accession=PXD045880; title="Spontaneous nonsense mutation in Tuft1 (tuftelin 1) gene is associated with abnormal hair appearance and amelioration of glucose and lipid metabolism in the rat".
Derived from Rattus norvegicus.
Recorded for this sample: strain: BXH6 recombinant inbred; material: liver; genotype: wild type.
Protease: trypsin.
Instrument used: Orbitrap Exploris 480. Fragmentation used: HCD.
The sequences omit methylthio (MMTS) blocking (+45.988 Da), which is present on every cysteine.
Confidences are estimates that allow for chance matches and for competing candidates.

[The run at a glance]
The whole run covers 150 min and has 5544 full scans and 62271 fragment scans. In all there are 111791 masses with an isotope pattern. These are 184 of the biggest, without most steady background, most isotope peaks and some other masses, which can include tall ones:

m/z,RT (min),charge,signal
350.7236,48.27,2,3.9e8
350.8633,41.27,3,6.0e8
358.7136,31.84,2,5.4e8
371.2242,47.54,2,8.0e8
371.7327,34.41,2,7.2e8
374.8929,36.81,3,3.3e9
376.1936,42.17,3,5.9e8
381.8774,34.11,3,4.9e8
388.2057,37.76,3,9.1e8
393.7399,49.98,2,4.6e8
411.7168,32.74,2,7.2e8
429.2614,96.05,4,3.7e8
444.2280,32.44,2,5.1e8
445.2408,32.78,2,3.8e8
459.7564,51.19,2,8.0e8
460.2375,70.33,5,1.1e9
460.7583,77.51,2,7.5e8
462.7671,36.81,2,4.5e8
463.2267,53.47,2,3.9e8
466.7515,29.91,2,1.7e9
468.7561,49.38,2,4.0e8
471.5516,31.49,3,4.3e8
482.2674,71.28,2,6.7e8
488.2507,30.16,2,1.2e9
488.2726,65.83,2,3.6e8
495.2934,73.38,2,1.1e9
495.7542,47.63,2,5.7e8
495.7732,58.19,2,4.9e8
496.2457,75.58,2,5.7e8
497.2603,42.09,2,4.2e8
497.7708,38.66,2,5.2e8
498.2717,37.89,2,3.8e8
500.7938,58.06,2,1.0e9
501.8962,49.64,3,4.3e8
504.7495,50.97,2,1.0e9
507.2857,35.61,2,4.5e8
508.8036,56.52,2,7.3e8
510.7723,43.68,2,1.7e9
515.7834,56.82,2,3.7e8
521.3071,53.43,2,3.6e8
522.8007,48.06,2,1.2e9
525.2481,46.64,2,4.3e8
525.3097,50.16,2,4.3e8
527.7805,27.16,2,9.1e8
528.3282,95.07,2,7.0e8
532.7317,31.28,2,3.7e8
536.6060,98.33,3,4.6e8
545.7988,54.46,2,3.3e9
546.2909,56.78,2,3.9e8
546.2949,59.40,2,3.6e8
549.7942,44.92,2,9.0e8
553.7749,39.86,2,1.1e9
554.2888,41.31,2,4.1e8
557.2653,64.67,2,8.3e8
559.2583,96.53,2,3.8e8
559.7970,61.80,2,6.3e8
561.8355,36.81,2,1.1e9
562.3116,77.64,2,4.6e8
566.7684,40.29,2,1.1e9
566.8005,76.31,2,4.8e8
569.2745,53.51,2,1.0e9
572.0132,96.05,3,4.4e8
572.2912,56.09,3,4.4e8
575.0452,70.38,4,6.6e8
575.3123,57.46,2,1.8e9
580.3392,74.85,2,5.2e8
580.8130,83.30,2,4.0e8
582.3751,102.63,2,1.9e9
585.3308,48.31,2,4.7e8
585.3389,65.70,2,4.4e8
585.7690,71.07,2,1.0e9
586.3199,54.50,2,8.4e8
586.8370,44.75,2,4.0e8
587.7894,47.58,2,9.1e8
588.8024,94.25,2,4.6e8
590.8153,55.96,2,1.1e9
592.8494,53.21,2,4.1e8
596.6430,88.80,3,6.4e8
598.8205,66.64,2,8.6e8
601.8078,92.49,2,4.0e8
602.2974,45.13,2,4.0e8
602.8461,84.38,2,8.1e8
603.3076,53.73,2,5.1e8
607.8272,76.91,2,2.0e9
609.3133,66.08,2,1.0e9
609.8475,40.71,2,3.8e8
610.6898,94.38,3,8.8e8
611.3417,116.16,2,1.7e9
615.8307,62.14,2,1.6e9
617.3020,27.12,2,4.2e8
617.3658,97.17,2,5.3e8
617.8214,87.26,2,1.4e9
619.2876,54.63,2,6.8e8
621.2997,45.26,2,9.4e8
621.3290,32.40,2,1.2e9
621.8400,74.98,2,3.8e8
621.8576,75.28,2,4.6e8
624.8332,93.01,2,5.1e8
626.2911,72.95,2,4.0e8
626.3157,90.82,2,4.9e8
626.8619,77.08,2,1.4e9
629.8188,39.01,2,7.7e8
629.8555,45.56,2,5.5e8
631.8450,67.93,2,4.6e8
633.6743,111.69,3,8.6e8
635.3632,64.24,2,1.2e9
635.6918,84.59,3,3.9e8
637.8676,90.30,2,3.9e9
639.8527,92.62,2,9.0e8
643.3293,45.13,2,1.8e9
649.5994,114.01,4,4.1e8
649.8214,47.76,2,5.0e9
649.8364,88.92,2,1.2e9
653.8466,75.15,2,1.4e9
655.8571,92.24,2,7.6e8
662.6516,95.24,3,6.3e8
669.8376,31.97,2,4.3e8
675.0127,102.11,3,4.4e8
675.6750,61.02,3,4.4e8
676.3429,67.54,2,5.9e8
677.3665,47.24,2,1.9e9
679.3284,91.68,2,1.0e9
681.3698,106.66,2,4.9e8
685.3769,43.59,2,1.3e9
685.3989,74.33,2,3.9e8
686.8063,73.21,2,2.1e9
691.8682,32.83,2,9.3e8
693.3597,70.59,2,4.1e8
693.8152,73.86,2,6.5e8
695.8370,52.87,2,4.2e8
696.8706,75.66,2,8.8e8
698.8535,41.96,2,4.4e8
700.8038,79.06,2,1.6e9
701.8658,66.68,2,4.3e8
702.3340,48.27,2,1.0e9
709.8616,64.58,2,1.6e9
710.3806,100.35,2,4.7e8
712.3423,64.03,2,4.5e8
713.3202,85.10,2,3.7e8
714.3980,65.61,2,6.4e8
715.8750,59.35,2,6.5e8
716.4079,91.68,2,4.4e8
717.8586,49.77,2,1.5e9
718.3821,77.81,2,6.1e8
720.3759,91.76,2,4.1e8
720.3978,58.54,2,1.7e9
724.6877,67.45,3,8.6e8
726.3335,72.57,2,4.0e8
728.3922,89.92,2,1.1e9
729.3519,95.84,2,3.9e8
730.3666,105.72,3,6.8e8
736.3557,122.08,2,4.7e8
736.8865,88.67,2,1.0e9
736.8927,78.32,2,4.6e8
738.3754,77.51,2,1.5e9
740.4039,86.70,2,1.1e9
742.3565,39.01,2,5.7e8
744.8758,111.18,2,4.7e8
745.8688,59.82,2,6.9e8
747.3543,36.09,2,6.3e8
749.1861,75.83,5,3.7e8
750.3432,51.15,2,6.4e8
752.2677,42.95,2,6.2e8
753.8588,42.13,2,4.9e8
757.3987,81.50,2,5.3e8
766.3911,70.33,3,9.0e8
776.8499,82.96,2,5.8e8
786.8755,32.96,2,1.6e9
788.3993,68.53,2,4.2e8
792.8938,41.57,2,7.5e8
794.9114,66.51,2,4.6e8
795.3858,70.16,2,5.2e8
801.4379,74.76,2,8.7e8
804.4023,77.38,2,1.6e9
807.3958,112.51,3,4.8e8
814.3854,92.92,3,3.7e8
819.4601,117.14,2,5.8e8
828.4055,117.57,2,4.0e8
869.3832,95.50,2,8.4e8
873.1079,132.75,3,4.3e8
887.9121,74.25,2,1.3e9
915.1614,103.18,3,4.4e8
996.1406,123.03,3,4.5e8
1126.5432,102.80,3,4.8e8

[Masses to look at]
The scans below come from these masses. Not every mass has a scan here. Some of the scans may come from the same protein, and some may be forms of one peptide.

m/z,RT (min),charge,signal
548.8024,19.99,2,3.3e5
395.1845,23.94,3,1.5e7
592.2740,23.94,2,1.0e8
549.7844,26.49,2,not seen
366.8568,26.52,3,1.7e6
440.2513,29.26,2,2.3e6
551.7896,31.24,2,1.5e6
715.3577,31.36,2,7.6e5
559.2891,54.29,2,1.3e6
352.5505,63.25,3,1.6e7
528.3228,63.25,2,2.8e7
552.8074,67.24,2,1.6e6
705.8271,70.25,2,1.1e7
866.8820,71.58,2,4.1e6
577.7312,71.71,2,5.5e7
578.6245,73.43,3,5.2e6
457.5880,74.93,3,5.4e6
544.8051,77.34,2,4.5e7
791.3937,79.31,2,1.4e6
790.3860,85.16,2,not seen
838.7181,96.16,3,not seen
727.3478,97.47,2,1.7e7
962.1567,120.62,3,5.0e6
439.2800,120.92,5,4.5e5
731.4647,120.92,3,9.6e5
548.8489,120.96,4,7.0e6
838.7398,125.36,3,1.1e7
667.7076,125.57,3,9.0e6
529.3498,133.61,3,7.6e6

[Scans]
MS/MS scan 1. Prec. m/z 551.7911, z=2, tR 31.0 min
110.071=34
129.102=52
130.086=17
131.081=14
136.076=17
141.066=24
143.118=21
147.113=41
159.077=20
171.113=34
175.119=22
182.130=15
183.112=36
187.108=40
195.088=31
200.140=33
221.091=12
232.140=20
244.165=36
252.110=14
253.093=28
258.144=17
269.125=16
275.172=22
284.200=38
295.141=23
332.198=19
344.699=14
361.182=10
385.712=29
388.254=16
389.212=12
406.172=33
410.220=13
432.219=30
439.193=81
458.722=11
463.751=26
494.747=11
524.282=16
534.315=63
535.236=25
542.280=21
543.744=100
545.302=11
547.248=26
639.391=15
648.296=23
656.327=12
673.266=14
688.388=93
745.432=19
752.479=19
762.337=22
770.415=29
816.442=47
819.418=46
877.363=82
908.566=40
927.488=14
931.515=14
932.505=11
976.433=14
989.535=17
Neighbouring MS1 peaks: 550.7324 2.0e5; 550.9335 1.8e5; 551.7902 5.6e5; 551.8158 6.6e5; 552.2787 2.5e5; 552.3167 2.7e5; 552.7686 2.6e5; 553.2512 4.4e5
Fragment annotation:
y1-H2O 129.102
y1-NH3 130.086
a2 131.081
b2-H2O 141.066
y1 147.113
b2 159.077
y2-NH3 258.144
b3-H2O 269.125
y2 275.172
y3 388.254
y8-H2O^2 463.751
y7 816.442
y8-NH3 927.488
Shortlist:
1. GTQAEEVLQK | 0.99

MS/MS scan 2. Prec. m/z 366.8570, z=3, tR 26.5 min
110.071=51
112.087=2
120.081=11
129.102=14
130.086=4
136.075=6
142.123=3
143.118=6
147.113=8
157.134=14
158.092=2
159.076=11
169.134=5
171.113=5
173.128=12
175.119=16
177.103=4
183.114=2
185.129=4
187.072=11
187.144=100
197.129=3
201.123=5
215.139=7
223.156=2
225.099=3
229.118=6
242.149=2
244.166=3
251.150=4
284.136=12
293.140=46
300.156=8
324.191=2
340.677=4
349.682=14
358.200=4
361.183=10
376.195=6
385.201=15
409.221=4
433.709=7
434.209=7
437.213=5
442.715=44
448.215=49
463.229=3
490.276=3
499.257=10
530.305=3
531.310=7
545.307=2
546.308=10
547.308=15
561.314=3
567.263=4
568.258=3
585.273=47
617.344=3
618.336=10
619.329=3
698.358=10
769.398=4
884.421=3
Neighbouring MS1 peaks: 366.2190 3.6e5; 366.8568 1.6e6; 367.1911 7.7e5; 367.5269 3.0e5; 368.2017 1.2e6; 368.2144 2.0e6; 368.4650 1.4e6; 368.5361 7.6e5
Fragment annotation:
imm(H) 110.071
imm(R-NH3) 112.087
int. AL-CO 157.134
y1-NH3 158.092
int. DA-CO 159.076
y1 175.119
int. AL 185.129
int. DA 187.072
a2 187.144
b2-H2O 197.129
int. LD-CO 201.123
b2 215.139
int. LH-CO 223.156
int. HS 225.099
int. LD 229.118
int. LH 251.150
y5-H2O^2 284.136
y5^2 293.140
int. LDA 300.156
y6-H2O^2 340.677
y6^2 349.682
y3 361.183
y7-H2O^2 376.195
y7^2 385.201
int. ALHS 409.221
y8-H2O^2 433.709
y8-H2O^2 isotope 434.209
int. DALH 437.213
y8^2 442.715
y4 448.215
y9^2 499.257
y5-H2O 567.263
y5 585.273
y6 698.358
y7 769.398
y8 884.421
Shortlist:
1. TLDALHSGER | 0.99

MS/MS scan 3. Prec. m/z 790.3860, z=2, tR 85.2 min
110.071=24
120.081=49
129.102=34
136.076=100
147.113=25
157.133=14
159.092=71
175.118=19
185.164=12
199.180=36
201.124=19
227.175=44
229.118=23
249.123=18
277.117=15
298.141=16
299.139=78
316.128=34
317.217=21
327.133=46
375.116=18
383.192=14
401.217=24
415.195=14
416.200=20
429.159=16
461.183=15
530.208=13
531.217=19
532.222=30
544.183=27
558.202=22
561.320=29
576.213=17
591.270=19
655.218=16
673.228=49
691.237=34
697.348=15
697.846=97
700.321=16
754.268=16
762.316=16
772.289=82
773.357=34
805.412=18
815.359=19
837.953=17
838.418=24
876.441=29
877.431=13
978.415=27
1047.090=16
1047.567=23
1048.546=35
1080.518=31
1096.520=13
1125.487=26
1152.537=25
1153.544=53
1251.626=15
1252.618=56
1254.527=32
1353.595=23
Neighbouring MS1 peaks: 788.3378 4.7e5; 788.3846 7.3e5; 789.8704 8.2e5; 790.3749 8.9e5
Fragment annotation:
imm(F) 120.081
imm(Y) 136.076
y1 175.118
a2 199.180
b2 227.175
y3 401.217
y6 700.321
y7 815.359
y8 978.415
y9 1125.487
y10 1254.527
y11 1353.595
Shortlist:
1. LLVEFYDSPDPER | 0.99

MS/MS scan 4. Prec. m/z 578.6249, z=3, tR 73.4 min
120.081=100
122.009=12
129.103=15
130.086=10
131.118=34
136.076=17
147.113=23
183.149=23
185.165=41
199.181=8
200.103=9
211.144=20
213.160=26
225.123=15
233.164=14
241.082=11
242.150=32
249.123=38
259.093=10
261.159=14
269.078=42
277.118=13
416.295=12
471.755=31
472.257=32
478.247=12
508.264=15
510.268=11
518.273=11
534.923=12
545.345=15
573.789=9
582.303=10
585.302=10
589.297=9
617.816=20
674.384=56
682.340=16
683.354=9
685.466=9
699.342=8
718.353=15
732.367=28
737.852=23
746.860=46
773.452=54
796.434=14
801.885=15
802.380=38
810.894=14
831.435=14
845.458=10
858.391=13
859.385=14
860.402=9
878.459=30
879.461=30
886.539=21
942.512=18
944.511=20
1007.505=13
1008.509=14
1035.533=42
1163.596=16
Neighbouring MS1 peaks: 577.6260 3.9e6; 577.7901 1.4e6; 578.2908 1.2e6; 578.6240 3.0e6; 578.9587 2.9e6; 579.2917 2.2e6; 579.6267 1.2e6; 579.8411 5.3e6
Fragment annotation:
y1-H2O 129.103
y1-NH3 130.086
y1 147.113
b2-NH3 225.123
b2 242.150
y3 416.295
y8^2 518.273
y4 545.345
y9-NH3^2 573.789
y9^2 582.303
y10^2 617.816
y5 674.384
y11^2 682.340
b6 699.342
y12-H2O^2 737.852
y12^2 746.860
y6 773.452
y13-H2O^2 801.885
y13-NH3^2 802.380
y13^2 810.894
y7 886.539
y8 1035.533
y9 1163.596
Shortlist:
1. IQEEAQCLVEELRK | 0.99

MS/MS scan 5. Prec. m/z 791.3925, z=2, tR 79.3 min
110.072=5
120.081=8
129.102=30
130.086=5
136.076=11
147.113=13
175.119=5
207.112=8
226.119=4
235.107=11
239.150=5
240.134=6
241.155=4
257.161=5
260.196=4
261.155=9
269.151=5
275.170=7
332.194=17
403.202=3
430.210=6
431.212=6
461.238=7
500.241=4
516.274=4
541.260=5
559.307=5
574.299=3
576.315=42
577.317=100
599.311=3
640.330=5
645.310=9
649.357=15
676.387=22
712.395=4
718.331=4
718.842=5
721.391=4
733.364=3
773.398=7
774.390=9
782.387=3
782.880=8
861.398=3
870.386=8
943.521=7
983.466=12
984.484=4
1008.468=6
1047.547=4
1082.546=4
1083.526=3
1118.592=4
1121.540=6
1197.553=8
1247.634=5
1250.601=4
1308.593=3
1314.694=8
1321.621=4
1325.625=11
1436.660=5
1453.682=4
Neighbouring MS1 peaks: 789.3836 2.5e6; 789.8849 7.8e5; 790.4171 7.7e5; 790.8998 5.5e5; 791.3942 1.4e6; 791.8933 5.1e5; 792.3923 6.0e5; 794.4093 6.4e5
Fragment annotation:
imm(F) 120.081
y1-H2O 129.102
y1-NH3 130.086
y1 147.113
b2-H2O 239.150
b2-NH3 240.134
b2 257.161
y2 261.155
y3 332.194
y4 461.238
b4 500.241
b5 599.311
b6 712.395
b12^2 718.331
y12-NH3^2 718.842
y6 721.391
prec-H2O^2 782.387
prec-NH3^2 782.880
b7 861.398
y7 870.386
y8 983.466
b8 1008.468
y9 1082.546
b9 1121.540
y10 1197.553
b10 1250.601
y11-NH3 1308.593
b11 1321.621
y11 1325.625
y12-NH3 1436.660
y12 1453.682
Shortlist:
1. KQQDVLCFLEANK | 0.99

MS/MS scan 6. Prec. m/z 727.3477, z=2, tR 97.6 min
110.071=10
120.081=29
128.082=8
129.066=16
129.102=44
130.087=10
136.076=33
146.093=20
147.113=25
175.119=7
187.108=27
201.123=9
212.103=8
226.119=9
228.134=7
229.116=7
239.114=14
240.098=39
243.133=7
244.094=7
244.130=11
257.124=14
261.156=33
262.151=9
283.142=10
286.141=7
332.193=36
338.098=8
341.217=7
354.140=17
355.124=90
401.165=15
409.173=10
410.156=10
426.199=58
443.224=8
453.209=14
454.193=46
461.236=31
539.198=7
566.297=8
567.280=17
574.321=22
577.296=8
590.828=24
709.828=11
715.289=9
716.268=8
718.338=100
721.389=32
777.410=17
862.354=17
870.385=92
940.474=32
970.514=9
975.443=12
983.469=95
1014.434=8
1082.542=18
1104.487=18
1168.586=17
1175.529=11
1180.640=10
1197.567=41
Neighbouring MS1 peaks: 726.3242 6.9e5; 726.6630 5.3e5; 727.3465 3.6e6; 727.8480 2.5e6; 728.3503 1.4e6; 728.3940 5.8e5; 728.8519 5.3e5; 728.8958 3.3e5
Against scan 5, the neutral mass is about 128.09 Da lighter. Shared peaks include scan 5's y2, y3, y4, y6, y7, y8, y9 and y10.
Fragment annotation:
imm(F) 120.081
y1-H2O 129.102
y1-NH3 130.087
y1 147.113
b2-H2O 239.114
b2-NH3 240.098
int. LE 243.133
int. QD 244.094
y2-NH3 244.130
b2 257.124
y2 261.156
y3 332.193
b3-H2O 354.140
b3-NH3 355.124
int. LCF 410.156
y4-H2O 443.224
b4-H2O 453.209
b4-NH3 454.193
y4 461.236
int. CFLE 539.198
b5-H2O 566.297
b5-NH3 567.280
y5 574.321
b6-H2O 715.289
b6-NH3 716.268
prec-H2O^2 718.338
y6 721.389
b7-H2O 862.354
y7 870.385
b8-H2O 975.443
y8 983.469
y9 1082.542
b9-H2O 1104.487
b10-H2O 1175.529
y10 1197.567
Shortlist:
1. QQDVLCFLEANK | 0.99

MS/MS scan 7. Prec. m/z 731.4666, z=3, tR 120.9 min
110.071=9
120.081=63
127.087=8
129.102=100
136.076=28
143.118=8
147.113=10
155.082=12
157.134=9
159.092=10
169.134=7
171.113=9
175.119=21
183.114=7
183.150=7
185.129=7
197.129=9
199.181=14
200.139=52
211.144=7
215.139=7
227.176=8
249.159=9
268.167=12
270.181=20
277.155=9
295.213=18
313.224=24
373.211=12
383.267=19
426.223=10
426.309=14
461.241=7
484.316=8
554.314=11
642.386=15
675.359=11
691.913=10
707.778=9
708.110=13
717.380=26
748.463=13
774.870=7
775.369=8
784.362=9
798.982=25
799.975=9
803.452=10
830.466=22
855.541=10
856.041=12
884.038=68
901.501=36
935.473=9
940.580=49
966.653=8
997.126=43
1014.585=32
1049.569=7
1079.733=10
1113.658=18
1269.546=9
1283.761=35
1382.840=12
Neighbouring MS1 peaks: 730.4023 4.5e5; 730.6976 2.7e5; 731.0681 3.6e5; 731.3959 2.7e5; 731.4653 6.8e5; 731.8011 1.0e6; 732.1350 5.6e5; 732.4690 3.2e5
Fragment annotation:
imm(H) 110.071
imm(Y) 136.076
int. LG-CO 143.118
int. LA-CO 157.134
int. LG 171.113
y1 175.119
b2-NH3 183.114
int. LA 185.129
int. LT-H2O 197.129
int. LL-CO 199.181
b2 200.139
int. LT 215.139
int. LL 227.176
int. LY-CO 249.159
int. LVG 270.181
int. LY 277.155
b3-H2O 295.213
b3 313.224
int. LVGL 383.267
y3 426.223
b4 426.309
y4 554.314
y11^2 642.386
y12^2 691.913
y19^3 707.778
y19^3 isotope 708.110
y5 717.380
y13^2 748.463
y14^2 798.982
y6 830.466
y16^2 884.038
y7 901.501
y17^2 940.580
y18^2 997.126
y8 1014.585
b11 1079.733
y9 1113.658
y11 1283.761
y12 1382.840
Shortlist:
1. AKLLGLTLVGLVLALYKNHR | 0.90

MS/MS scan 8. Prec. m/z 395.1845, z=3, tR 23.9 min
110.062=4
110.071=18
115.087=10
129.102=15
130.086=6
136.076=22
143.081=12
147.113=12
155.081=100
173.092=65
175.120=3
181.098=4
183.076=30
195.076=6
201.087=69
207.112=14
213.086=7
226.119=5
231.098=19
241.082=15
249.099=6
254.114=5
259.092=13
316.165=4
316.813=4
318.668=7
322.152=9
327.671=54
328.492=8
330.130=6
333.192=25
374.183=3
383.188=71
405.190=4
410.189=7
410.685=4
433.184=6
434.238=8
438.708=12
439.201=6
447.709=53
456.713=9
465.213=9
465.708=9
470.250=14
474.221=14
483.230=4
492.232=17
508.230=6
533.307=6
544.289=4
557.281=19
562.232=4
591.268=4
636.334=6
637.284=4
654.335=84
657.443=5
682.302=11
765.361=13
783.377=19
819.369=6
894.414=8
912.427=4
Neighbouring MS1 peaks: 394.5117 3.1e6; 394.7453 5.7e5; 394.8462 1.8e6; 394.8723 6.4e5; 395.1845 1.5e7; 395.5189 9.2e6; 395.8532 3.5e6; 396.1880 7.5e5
Fragment annotation:
imm(H) 110.071
int. AA-CO 115.087
y1-H2O 129.102
y1-NH3 130.086
int. AA 143.081
y1 147.113
a2 173.092
b2-H2O 183.076
b2 201.087
int. EE-CO 231.098
int. EE-H2O 241.082
b3-H2O 254.114
int. EE 259.092
y2-NH3 316.165
y5-H2O^2 318.668
int. PSH 322.152
y5^2 327.671
y8^3 328.492
int. AEE 330.130
y2 333.192
y6-H2O^2 383.188
y7-H2O^2 447.709
y7^2 456.713
y3 470.250
y8-H2O^2 483.230
y8^2 492.232
int. PSHW 508.230
y4 557.281
y5 654.335
y6-H2O 765.361
y6 783.377
y7-H2O 894.414
y7 912.427
Shortlist:
1. EAAEEPSHWK | 0.99

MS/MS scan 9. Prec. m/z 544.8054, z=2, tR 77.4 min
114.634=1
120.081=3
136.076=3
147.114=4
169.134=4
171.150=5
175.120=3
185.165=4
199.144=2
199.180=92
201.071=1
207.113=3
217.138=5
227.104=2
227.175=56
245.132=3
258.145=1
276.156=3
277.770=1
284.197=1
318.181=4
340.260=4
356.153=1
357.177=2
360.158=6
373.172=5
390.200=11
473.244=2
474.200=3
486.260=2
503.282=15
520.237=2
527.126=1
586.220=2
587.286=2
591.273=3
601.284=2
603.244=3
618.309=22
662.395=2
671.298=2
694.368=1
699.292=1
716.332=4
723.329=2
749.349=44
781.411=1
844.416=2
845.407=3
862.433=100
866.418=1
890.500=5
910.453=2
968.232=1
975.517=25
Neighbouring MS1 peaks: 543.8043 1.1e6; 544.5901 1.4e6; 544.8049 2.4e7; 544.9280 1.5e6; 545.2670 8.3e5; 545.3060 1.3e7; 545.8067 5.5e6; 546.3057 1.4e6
Fragment annotation:
y1 147.114
a2 199.180
int. LM-CO 217.138
b2 227.175
int. LM 245.132
y2-H2O 258.145
y2 276.156
b3 340.260
int. LNE 357.177
int. LMD 360.158
y3-NH3 373.172
y3 390.200
int. LLMD 473.244
int. MDLN 474.200
y4-NH3 486.260
y4 503.282
y5-NH3 601.284
y5 618.309
y6 749.349
y7-H2O 844.416
y7-NH3 845.407
y7 862.433
y8 975.517
Shortlist:
1. ILLMDLNEK | 0.99

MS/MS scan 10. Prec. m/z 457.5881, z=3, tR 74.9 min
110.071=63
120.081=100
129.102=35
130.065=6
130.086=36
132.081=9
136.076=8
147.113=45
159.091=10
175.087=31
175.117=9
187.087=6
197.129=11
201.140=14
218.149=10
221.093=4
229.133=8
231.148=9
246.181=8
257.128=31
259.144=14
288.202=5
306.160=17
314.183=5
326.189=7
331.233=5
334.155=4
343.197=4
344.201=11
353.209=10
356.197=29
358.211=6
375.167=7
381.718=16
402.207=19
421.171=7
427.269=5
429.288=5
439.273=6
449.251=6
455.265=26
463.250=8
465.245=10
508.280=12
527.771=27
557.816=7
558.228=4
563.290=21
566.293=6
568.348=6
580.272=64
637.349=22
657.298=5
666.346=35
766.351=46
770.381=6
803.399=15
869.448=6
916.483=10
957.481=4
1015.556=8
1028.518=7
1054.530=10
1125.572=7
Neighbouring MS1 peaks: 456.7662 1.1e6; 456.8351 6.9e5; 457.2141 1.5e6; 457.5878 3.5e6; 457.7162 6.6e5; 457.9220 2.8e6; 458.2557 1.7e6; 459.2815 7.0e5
Fragment annotation:
y1-H2O 129.102
y1-NH3 130.086
y1 147.113
y2 218.149
a2 229.133
b2 257.128
b3 356.197
y4-H2O 427.269
y9^2 508.280
b9^2 527.771
y10^2 557.816
b6-H2O 666.346
y9 1015.556
b9 1054.530
Shortlist:
1. QQVAKENQQVAK | 0.35
2. other | 0.65

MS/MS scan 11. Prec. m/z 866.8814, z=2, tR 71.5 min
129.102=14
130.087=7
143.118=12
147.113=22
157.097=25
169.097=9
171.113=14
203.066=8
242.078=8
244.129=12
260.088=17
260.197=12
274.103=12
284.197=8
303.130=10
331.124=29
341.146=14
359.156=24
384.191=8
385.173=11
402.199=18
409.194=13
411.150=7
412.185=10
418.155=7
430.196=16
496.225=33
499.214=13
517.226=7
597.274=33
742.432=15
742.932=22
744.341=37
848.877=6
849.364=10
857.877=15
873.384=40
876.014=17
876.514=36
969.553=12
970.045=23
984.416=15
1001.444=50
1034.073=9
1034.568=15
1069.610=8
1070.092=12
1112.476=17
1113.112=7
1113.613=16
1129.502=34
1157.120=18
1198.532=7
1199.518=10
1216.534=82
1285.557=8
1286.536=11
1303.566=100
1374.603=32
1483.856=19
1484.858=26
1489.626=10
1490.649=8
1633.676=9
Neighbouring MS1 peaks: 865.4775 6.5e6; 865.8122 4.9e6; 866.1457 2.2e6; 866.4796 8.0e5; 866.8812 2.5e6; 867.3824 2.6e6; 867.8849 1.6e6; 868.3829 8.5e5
Fragment annotation:
a2 129.102
y1-NH3 130.087
y1 147.113
b2 157.097
int. SD 203.066
int. GSD-H2O 242.078
b3 244.129
int. GSD 260.088
y2 260.197
int. SDA 274.103
int. SSQ 303.130
int. GSDA 331.124
b4-H2O 341.146
b4 359.156
a5 402.199
y3 409.194
b5-H2O 412.185
b5 430.196
y4 496.225
b6-H2O 499.214
b6 517.226
y5 597.274
y6 744.341
prec-H2O^2 857.877
y7 873.384
y8-NH3 984.416
y8 1001.444
y9-NH3 1112.476
y9 1129.502
y10-H2O 1198.532
y10-NH3 1199.518
y10 1216.534
y11-H2O 1285.557
y11-NH3 1286.536
y11 1303.566
y12 1374.603
y13 1489.626
y15 1633.676
Shortlist:
1. VGSDASSQQEFTSCLK | 0.99

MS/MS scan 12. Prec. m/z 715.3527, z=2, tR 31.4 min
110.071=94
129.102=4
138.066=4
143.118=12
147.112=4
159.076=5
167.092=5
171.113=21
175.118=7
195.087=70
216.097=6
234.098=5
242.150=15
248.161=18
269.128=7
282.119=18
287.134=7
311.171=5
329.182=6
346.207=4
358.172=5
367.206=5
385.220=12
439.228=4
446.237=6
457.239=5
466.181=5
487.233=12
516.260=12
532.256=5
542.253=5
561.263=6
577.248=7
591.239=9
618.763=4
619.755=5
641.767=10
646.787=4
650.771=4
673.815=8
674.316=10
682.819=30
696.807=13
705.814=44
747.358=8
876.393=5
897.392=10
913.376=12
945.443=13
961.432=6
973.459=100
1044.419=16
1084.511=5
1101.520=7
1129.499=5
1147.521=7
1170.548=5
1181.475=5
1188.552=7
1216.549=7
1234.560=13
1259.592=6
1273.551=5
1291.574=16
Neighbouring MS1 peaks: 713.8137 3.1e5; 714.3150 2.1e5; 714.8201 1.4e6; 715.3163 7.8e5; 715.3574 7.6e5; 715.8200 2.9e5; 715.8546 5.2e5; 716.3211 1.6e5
Fragment annotation:
a2 143.118
b2 171.113
y1 175.118
b3 242.150
y2-NH3 287.134
b4-H2O 311.171
b4 329.182
y3-NH3 358.172
b5-H2O 439.228
y4 446.237
b5 457.239
y9^2 487.233
y10-H2O^2 542.253
y5 561.263
y7 747.358
y8 876.393
y9 973.459
y10 1101.520
y11-H2O 1170.548
y11 1188.552
y12 1259.592
Shortlist:
1. AVASQPESVDAAER | 0.99

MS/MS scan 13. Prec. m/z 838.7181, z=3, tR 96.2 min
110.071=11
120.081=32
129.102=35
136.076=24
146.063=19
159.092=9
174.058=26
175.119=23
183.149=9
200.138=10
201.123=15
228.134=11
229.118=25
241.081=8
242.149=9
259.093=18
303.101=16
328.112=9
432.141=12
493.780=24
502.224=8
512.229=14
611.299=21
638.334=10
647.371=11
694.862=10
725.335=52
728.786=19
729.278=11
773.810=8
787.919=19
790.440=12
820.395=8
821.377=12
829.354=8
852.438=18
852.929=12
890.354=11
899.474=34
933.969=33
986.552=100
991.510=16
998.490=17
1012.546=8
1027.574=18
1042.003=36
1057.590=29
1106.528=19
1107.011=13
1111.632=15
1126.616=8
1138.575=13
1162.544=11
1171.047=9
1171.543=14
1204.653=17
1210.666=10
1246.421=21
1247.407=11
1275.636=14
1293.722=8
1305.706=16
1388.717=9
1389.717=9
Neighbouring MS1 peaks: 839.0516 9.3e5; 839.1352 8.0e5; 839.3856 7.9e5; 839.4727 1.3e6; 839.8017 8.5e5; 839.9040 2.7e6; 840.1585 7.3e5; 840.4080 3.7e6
Fragment annotation:
imm(H) 110.071
imm(Y) 136.076
a1 146.063
b1 174.058
y1 175.119
b2 303.101
b3 432.141
y11^2 694.862
y13^2 787.919
y14^2 852.438
y7 899.474
y15^2 933.969
y16^2 998.490
y8 1027.574
y17^2 1042.003
y18^2 1106.528
y19-NH3^2 1162.544
y19^2 1171.047
y19^2 isotope 1171.543
y10 1275.636
y11 1388.717
y11 isotope 1389.717
Shortlist:
1. [Acetyl]-MEESEYESVLCVKPEVHVYR | 0.99

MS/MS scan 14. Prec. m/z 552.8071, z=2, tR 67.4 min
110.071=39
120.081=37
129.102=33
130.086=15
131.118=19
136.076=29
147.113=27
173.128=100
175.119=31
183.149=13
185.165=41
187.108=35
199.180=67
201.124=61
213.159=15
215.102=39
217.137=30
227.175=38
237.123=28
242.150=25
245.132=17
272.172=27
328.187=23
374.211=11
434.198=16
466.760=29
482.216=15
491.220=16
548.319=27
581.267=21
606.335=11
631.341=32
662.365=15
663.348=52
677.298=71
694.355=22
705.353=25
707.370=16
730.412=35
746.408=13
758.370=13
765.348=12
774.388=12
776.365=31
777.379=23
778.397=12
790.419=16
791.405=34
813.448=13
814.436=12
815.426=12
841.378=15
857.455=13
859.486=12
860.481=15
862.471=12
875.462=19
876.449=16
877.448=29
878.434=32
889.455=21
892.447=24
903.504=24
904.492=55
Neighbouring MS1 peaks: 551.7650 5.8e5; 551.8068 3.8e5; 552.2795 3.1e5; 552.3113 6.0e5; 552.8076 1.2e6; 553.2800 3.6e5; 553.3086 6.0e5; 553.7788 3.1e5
Against scan 9, the neutral mass is about 16.00 Da heavier. The peaks in common include that scan's b2 and y1. Moved by the same mass: that scan's y6 to 765.348, y7 to 878.434.
Fragment annotation:
y1-H2O 129.102
y1-NH3 130.086
y1 147.113
a2 199.180
b2 227.175
y6 765.348
y7-CH4SO 814.436
y7 878.434
Shortlist:
1. ILLM[Oxidation]DLNEK | 0.90

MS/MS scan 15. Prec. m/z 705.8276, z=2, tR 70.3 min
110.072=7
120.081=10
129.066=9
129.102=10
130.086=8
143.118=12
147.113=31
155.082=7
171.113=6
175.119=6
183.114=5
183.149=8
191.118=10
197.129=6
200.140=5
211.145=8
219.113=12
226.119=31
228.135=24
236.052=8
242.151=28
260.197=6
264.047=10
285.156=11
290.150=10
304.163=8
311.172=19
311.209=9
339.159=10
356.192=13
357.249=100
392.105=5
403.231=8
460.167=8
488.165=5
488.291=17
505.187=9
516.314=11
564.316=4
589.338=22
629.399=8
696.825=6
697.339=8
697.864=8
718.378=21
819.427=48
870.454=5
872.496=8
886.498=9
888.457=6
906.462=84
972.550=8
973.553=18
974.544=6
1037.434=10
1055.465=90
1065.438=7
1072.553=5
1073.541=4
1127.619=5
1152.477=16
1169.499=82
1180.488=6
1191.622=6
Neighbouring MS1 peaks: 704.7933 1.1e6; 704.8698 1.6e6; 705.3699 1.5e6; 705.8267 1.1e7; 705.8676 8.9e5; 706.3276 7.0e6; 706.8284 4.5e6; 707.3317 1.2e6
Fragment annotation:
b2 129.066
y1-H2O 129.102
y1-NH3 130.086
int. GL-CO 143.118
y1 147.113
int. GL 171.113
int. PI-CO 183.149
int. LN-CO 200.140
int. PI 211.145
int. LN 228.135
int. NC-CO 236.052
b3 242.151
y2 260.197
int. NC 264.047
int. GLN 285.156
b4 356.192
y3 357.249
b5-NH3 488.165
y4 488.291
b5 505.187
y5 589.338
prec-H2O^2 696.825
y6 718.378
y7 819.427
y8-H2O 888.457
y8 906.462
y9 1055.465
y10-NH3 1152.477
y10 1169.499
Shortlist:
1. AGLNCSTETMPIK | 0.99
Another precursor seems to contribute: AFAM[Oxidation]TNQILVER [z=2] - y1 175.119, b2 219.113, b3 290.150, y2 304.163, y3 403.231, y4 516.314, y5 629.399, y8 972.550

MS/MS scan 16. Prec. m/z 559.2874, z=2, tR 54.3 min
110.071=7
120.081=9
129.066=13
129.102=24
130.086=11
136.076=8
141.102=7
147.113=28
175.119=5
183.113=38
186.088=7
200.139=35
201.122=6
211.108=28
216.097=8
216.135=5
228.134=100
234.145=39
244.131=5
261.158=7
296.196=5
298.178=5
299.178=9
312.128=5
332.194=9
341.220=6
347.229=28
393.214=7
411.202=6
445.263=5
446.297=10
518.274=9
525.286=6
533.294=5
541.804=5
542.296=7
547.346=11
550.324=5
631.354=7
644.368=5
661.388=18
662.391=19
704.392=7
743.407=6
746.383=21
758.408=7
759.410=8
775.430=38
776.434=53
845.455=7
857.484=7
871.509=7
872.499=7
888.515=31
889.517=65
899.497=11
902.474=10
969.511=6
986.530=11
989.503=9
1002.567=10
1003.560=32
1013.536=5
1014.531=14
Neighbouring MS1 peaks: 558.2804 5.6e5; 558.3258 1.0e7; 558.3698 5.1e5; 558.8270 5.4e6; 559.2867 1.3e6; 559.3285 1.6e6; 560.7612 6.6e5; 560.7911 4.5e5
Fragment annotation:
b2 129.066
y1-H2O 129.102
y1-NH3 130.086
y1 147.113
b3 216.097
y2-NH3 244.131
y2 261.158
y3 332.194
y4 518.274
y5 631.354
y6 746.383
y7 845.455
y8 902.474
y9 989.503
Shortlist:
1. GASGVDLWANK | 0.99
Another precursor seems to contribute: LNLNNTVLSK [z=2] - b2 228.134, y2 234.145, b3 341.220, y3 347.229, y4 446.297, y5 547.346, y6 661.388, y7 775.430, y8 888.515

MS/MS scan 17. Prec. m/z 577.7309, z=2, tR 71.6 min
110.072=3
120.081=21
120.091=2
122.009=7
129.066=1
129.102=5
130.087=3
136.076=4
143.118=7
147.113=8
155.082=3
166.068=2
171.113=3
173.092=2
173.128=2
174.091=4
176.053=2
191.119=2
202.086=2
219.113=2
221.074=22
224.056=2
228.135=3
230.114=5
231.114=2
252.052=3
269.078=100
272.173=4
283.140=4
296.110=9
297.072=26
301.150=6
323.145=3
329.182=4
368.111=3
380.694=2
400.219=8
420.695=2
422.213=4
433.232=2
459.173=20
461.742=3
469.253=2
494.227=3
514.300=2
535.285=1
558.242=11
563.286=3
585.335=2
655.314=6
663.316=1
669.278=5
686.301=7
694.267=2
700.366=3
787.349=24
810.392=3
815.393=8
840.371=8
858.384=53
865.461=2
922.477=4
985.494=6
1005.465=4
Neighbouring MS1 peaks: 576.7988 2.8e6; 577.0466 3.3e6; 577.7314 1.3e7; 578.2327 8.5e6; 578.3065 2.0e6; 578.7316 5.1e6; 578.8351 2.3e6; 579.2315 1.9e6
Fragment annotation:
imm(F) 120.081
a1 122.009
y1-H2O 129.102
y1-NH3 130.087
imm(Y) 136.076
y1 147.113
int. AT-H2O 155.082
int. AT 173.092
int. FA-CO 191.119
int. FA 219.113
int. QV 228.135
int. TQ 230.114
a2 269.078
int. ATQ-H2O 283.140
y2 296.110
b2 297.072
int. ATQ 301.150
int. TQV 329.182
b3 368.111
int. ATQV 400.219
y7-H2O^2 420.695
y3 459.173
y8-H2O^2 494.227
y4 558.242
y5-NH3 669.278
y5 686.301
y6 787.349
y7-H2O 840.371
y7 858.384
Shortlist:
1. CFATQVYCK | 0.99

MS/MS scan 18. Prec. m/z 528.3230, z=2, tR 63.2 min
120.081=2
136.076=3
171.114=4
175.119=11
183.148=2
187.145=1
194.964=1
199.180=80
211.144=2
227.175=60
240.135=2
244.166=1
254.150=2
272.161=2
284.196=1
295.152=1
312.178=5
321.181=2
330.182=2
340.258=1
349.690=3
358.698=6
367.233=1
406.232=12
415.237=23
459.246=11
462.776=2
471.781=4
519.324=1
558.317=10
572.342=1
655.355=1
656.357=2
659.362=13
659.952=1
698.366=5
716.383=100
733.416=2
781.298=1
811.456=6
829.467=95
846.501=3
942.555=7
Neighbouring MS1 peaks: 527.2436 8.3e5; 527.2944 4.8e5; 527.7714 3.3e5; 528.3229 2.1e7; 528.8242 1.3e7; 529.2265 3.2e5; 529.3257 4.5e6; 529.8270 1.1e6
Fragment annotation:
imm(F) 120.081
int. IG 171.114
y1 175.119
a2 199.180
b2 227.175
int. IGT-H2O 254.150
int. IGT 272.161
int. LIG 284.196
y2-NH3 295.152
y2 312.178
y5-H2O^2 321.181
y5^2 330.182
b3 340.258
y6-H2O^2 349.690
y6^2 358.698
y7-H2O^2 406.232
y7^2 415.237
y3 459.246
y8-H2O^2 462.776
y8^2 471.781
y4 558.317
y5 659.362
y6-H2O 698.366
y6 716.383
y7-H2O 811.456
y7 829.467
y8 942.555
Shortlist:
1. LLIGTVFHR | 0.99

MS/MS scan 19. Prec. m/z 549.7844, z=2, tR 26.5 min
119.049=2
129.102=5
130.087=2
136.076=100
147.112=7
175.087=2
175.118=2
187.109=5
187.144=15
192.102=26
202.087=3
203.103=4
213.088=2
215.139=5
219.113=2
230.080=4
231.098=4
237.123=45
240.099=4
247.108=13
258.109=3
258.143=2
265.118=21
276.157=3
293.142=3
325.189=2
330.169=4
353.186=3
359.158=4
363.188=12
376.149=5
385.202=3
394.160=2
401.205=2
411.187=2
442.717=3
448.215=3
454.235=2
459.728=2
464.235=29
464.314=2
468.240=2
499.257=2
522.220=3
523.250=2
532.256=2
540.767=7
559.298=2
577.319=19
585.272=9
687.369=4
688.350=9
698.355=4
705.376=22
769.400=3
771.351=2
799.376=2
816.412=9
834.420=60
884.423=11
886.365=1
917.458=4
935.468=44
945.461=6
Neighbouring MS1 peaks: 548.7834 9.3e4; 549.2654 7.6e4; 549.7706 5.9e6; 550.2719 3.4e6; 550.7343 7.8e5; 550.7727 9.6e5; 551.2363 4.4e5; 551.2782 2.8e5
Same neutral mass as scan 2, at another charge and at about the same time. The peaks in common include scan 2's y5, y5^2, y6, y7, y7^2, y8, y8^2 and y9^2.
Fragment annotation:
y1 175.118
a2 187.144
b2 215.139
y5^2 293.142
b3 330.169
y7^2 385.202
b4 401.205
y8^2 442.717
y4 448.215
y9^2 499.257
prec-H2O^2 540.767
y5 585.272
y6 698.355
y7 769.400
y8 884.423
Shortlist:
1. TLDALHSGER | 0.90
Another precursor seems to contribute: YTEQITSEK [z=2] - y1 147.112, b2 265.118, y2 276.157, y3 363.188, b3 394.160, y4 464.235, b4 522.220, y5 577.319, y6 705.376, y7 834.420, y8 935.468

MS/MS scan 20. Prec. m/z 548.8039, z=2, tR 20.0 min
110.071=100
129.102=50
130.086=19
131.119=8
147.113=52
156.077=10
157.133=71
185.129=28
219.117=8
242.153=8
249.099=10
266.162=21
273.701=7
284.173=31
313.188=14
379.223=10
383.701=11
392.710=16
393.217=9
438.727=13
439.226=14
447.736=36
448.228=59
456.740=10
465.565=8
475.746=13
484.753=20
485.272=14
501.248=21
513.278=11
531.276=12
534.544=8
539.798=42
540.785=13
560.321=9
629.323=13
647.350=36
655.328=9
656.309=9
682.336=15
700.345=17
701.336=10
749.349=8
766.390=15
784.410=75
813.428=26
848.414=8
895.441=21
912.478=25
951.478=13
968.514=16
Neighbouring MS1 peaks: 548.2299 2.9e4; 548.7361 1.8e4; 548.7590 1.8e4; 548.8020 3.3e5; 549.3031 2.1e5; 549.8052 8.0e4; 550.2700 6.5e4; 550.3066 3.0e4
Fragment annotation:
imm(H) 110.071
y1-H2O 129.102
y1-NH3 130.086
y1 147.113
a2 157.133
b2 185.129
y2-H2O 266.162
y2 284.173
b3 313.188
y6-H2O^2 383.701
y6^2 392.710
y7-H2O^2 447.736
y7-NH3^2 448.228
y7^2 456.740
b8^2 475.746
int. HSYL 501.248
y8^2 513.278
prec-H2O^2 539.798
y4 560.321
y5 647.350
b6-H2O 682.336
b6 700.345
y6 784.410
b7 813.428
y7-NH3 895.441
y7 912.478
Shortlist:
1. ALQHSYLHK | 0.90

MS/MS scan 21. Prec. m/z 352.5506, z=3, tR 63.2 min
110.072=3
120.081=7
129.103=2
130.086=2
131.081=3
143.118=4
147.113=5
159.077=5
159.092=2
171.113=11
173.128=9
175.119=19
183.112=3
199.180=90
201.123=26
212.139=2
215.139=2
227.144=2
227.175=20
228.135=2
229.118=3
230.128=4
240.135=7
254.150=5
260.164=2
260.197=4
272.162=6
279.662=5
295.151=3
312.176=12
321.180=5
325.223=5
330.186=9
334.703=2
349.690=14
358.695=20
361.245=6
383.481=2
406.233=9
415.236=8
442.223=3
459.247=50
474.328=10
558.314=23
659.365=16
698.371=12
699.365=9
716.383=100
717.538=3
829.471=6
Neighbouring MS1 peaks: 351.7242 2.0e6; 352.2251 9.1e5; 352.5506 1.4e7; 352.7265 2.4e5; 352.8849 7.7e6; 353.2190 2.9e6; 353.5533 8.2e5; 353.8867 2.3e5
The same neutral mass as scan 18, in a different charge state and at about the same time. Shared peaks include that scan's y3, y4, y5, y5^2, y6, y6^2, y7 and y7^2.
Fragment annotation:
imm(H) 110.072
imm(F) 120.081
int. GT-CO 131.081
int. IG-CO 143.118
int. GT 159.077
int. IG 171.113
int. TV-CO 173.128
y1 175.119
int. TV-H2O 183.112
a2 199.180
int. TV 201.123
b2 227.175
y3^2 230.128
int. IGT-H2O 254.150
int. IGT 272.162
y4^2 279.662
y2-NH3 295.151
y2 312.176
y5-H2O^2 321.180
y5^2 330.186
y6-H2O^2 349.690
y6^2 358.695
y7-H2O^2 406.233
y7^2 415.236
y3-NH3 442.223
y3 459.247
y4 558.314
y5 659.365
y6-H2O 698.371
y6-NH3 699.365
y6 716.383
y7 829.471
Shortlist:
1. LLIGTVFHR | 0.99

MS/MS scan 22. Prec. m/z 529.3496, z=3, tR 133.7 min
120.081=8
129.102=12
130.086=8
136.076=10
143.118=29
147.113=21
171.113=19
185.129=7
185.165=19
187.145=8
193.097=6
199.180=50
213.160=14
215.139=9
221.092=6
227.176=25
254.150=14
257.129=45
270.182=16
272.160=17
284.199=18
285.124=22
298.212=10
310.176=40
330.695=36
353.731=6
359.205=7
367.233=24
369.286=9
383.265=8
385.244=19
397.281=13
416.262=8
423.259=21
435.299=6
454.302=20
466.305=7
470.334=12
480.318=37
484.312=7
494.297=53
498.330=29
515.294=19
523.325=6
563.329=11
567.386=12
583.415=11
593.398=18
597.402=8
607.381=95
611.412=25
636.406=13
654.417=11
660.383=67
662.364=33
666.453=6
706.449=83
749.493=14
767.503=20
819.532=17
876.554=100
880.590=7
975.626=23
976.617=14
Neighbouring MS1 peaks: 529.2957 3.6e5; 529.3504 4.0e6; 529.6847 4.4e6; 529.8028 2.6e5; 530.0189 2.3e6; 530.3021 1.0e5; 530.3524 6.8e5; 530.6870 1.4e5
Fragment annotation:
y1-H2O 129.102
y1-NH3 130.086
imm(Y) 136.076
int. LG-CO 143.118
y1 147.113
int. LG 171.113
int. LA 185.129
int. LV-CO 185.165
int. LT-CO 187.145
a2 199.180
int. LV 213.160
int. LT 215.139
b2 227.176
int. GLT-H2O 254.150
int. LVG 270.182
int. GLT 272.160
b3 284.199
int. LAL 298.212
y2 310.176
y6^2 353.731
a4 369.286
int. LVGL 383.265
int. LGLT 385.244
b4 397.281
y3 423.259
a5 470.334
b5-H2O 480.318
y4 494.297
b5 498.330
a6 583.415
b6-H2O 593.398
y5 607.381
b6 611.412
y6 706.449
b8-H2O 749.493
b8 767.503
y7 819.532
y8 876.554
b9 880.590
y9 975.626
Shortlist:
1. LLGLTLVGLVLALYK | 0.99

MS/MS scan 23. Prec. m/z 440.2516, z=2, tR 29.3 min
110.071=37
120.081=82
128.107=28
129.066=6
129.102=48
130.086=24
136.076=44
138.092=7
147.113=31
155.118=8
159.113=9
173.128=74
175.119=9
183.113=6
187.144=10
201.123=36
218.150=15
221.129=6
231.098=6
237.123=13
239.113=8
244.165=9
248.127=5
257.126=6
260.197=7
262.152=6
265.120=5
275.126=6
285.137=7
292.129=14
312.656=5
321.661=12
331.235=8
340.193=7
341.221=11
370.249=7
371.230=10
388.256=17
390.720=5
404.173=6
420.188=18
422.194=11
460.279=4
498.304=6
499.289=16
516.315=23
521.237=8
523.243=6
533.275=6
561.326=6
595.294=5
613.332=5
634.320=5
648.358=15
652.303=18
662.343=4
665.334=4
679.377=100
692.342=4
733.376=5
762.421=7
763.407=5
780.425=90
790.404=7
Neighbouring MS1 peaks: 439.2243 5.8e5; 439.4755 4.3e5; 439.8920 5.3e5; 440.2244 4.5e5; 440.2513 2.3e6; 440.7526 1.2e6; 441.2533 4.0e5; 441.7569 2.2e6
Fragment annotation:
y1-H2O 129.102
y1-NH3 130.086
imm(Y) 136.076
y1 147.113
a2 173.128
b2-H2O 183.113
b2 201.123
int. TY-CO 237.123
int. QQ 257.126
y2 260.197
int. TY 265.120
int. YQ 292.129
y5^2 340.193
y3-NH3 371.230
y3 388.256
y6^2 390.720
int. YQQ 420.188
y4-H2O 498.304
y4-NH3 499.289
y4 516.315
int. TYQQ 521.237
int. YQQL 533.275
y5 679.377
y6-H2O 762.421
y6 780.425
Shortlist:
1. VTYQQLK | 0.98

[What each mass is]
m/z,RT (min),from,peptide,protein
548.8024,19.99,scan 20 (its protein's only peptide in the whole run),ALQHSYLHK,Cdk4 (rests on one peptide)
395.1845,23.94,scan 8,EAAEEPSHWK,Ces1d
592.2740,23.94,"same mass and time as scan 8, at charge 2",EAAEEPSHWK,Ces1d
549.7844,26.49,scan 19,TLDALHSGER,Eppk1
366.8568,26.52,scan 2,TLDALHSGER,Eppk1
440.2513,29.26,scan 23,VTYQQLK,Eppk1
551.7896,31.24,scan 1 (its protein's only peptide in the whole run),GTQAEEVLQK,Gbp5 (rests on one peptide)
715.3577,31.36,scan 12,AVASQPESVDAAER,Pank4
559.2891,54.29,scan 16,GASGVDLWANK,Inpp1
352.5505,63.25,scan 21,LLIGTVFHR,Pon1
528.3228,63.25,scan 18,LLIGTVFHR,Pon1
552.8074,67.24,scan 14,ILLM[Oxidation]DLNEK,Pon1
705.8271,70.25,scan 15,AGLNCSTETMPIK,Eif2s1
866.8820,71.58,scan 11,VGSDASSQQEFTSCLK,Peroxisomal biogenesis factor 19 (A6JG24)
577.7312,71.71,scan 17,CFATQVYCK,Uox
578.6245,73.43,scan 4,IQEEAQCLVEELRK,Cyp2c11 (or a close relative)
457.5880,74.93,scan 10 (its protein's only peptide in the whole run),QQVAKENQQVAK (only a guess),"Rangrf, if the peptide is right (rests on one peptide)"
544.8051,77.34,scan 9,ILLMDLNEK,Pon1
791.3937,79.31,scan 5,KQQDVLCFLEANK,Sh3bgrl
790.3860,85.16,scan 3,LLVEFYDSPDPER,Agpat5
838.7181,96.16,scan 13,[Acetyl]-MEESEYESVLCVKPEVHVYR,Necap2
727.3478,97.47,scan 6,QQDVLCFLEANK,Sh3bgrl
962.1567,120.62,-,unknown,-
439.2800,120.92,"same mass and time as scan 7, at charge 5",AKLLGLTLVGLVLALYKNHR,Pon1
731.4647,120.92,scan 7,AKLLGLTLVGLVLALYKNHR,Pon1
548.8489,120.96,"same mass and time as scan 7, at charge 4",AKLLGLTLVGLVLALYKNHR,Pon1
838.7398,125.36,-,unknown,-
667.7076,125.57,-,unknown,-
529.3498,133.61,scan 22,LLGLTLVGLVLALYK,Pon1

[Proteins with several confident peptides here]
- Scans 2, 19 and 23: 2 peptides of Epiplakin 1 (Eppk1, A0A8I6AHY5). These scans cover residues 1420-1426 and 1877-1886 of its 4488 residues.
- Scans 5 and 6: 2 peptides of SH3 domain-binding glutamic acid-rich-like protein 1 (Sh3bgrl, A0A8I6GHH3). These scans cover residues 145-157 of its 240 residues.
- Scans 7, 9, 14, 18, 21 and 22: 4 peptides of Serum paraoxonase/arylesterase 1 (Pon1, P55159). These scans cover residues 2-21, 85-93 and 341-349 of its 355 residues.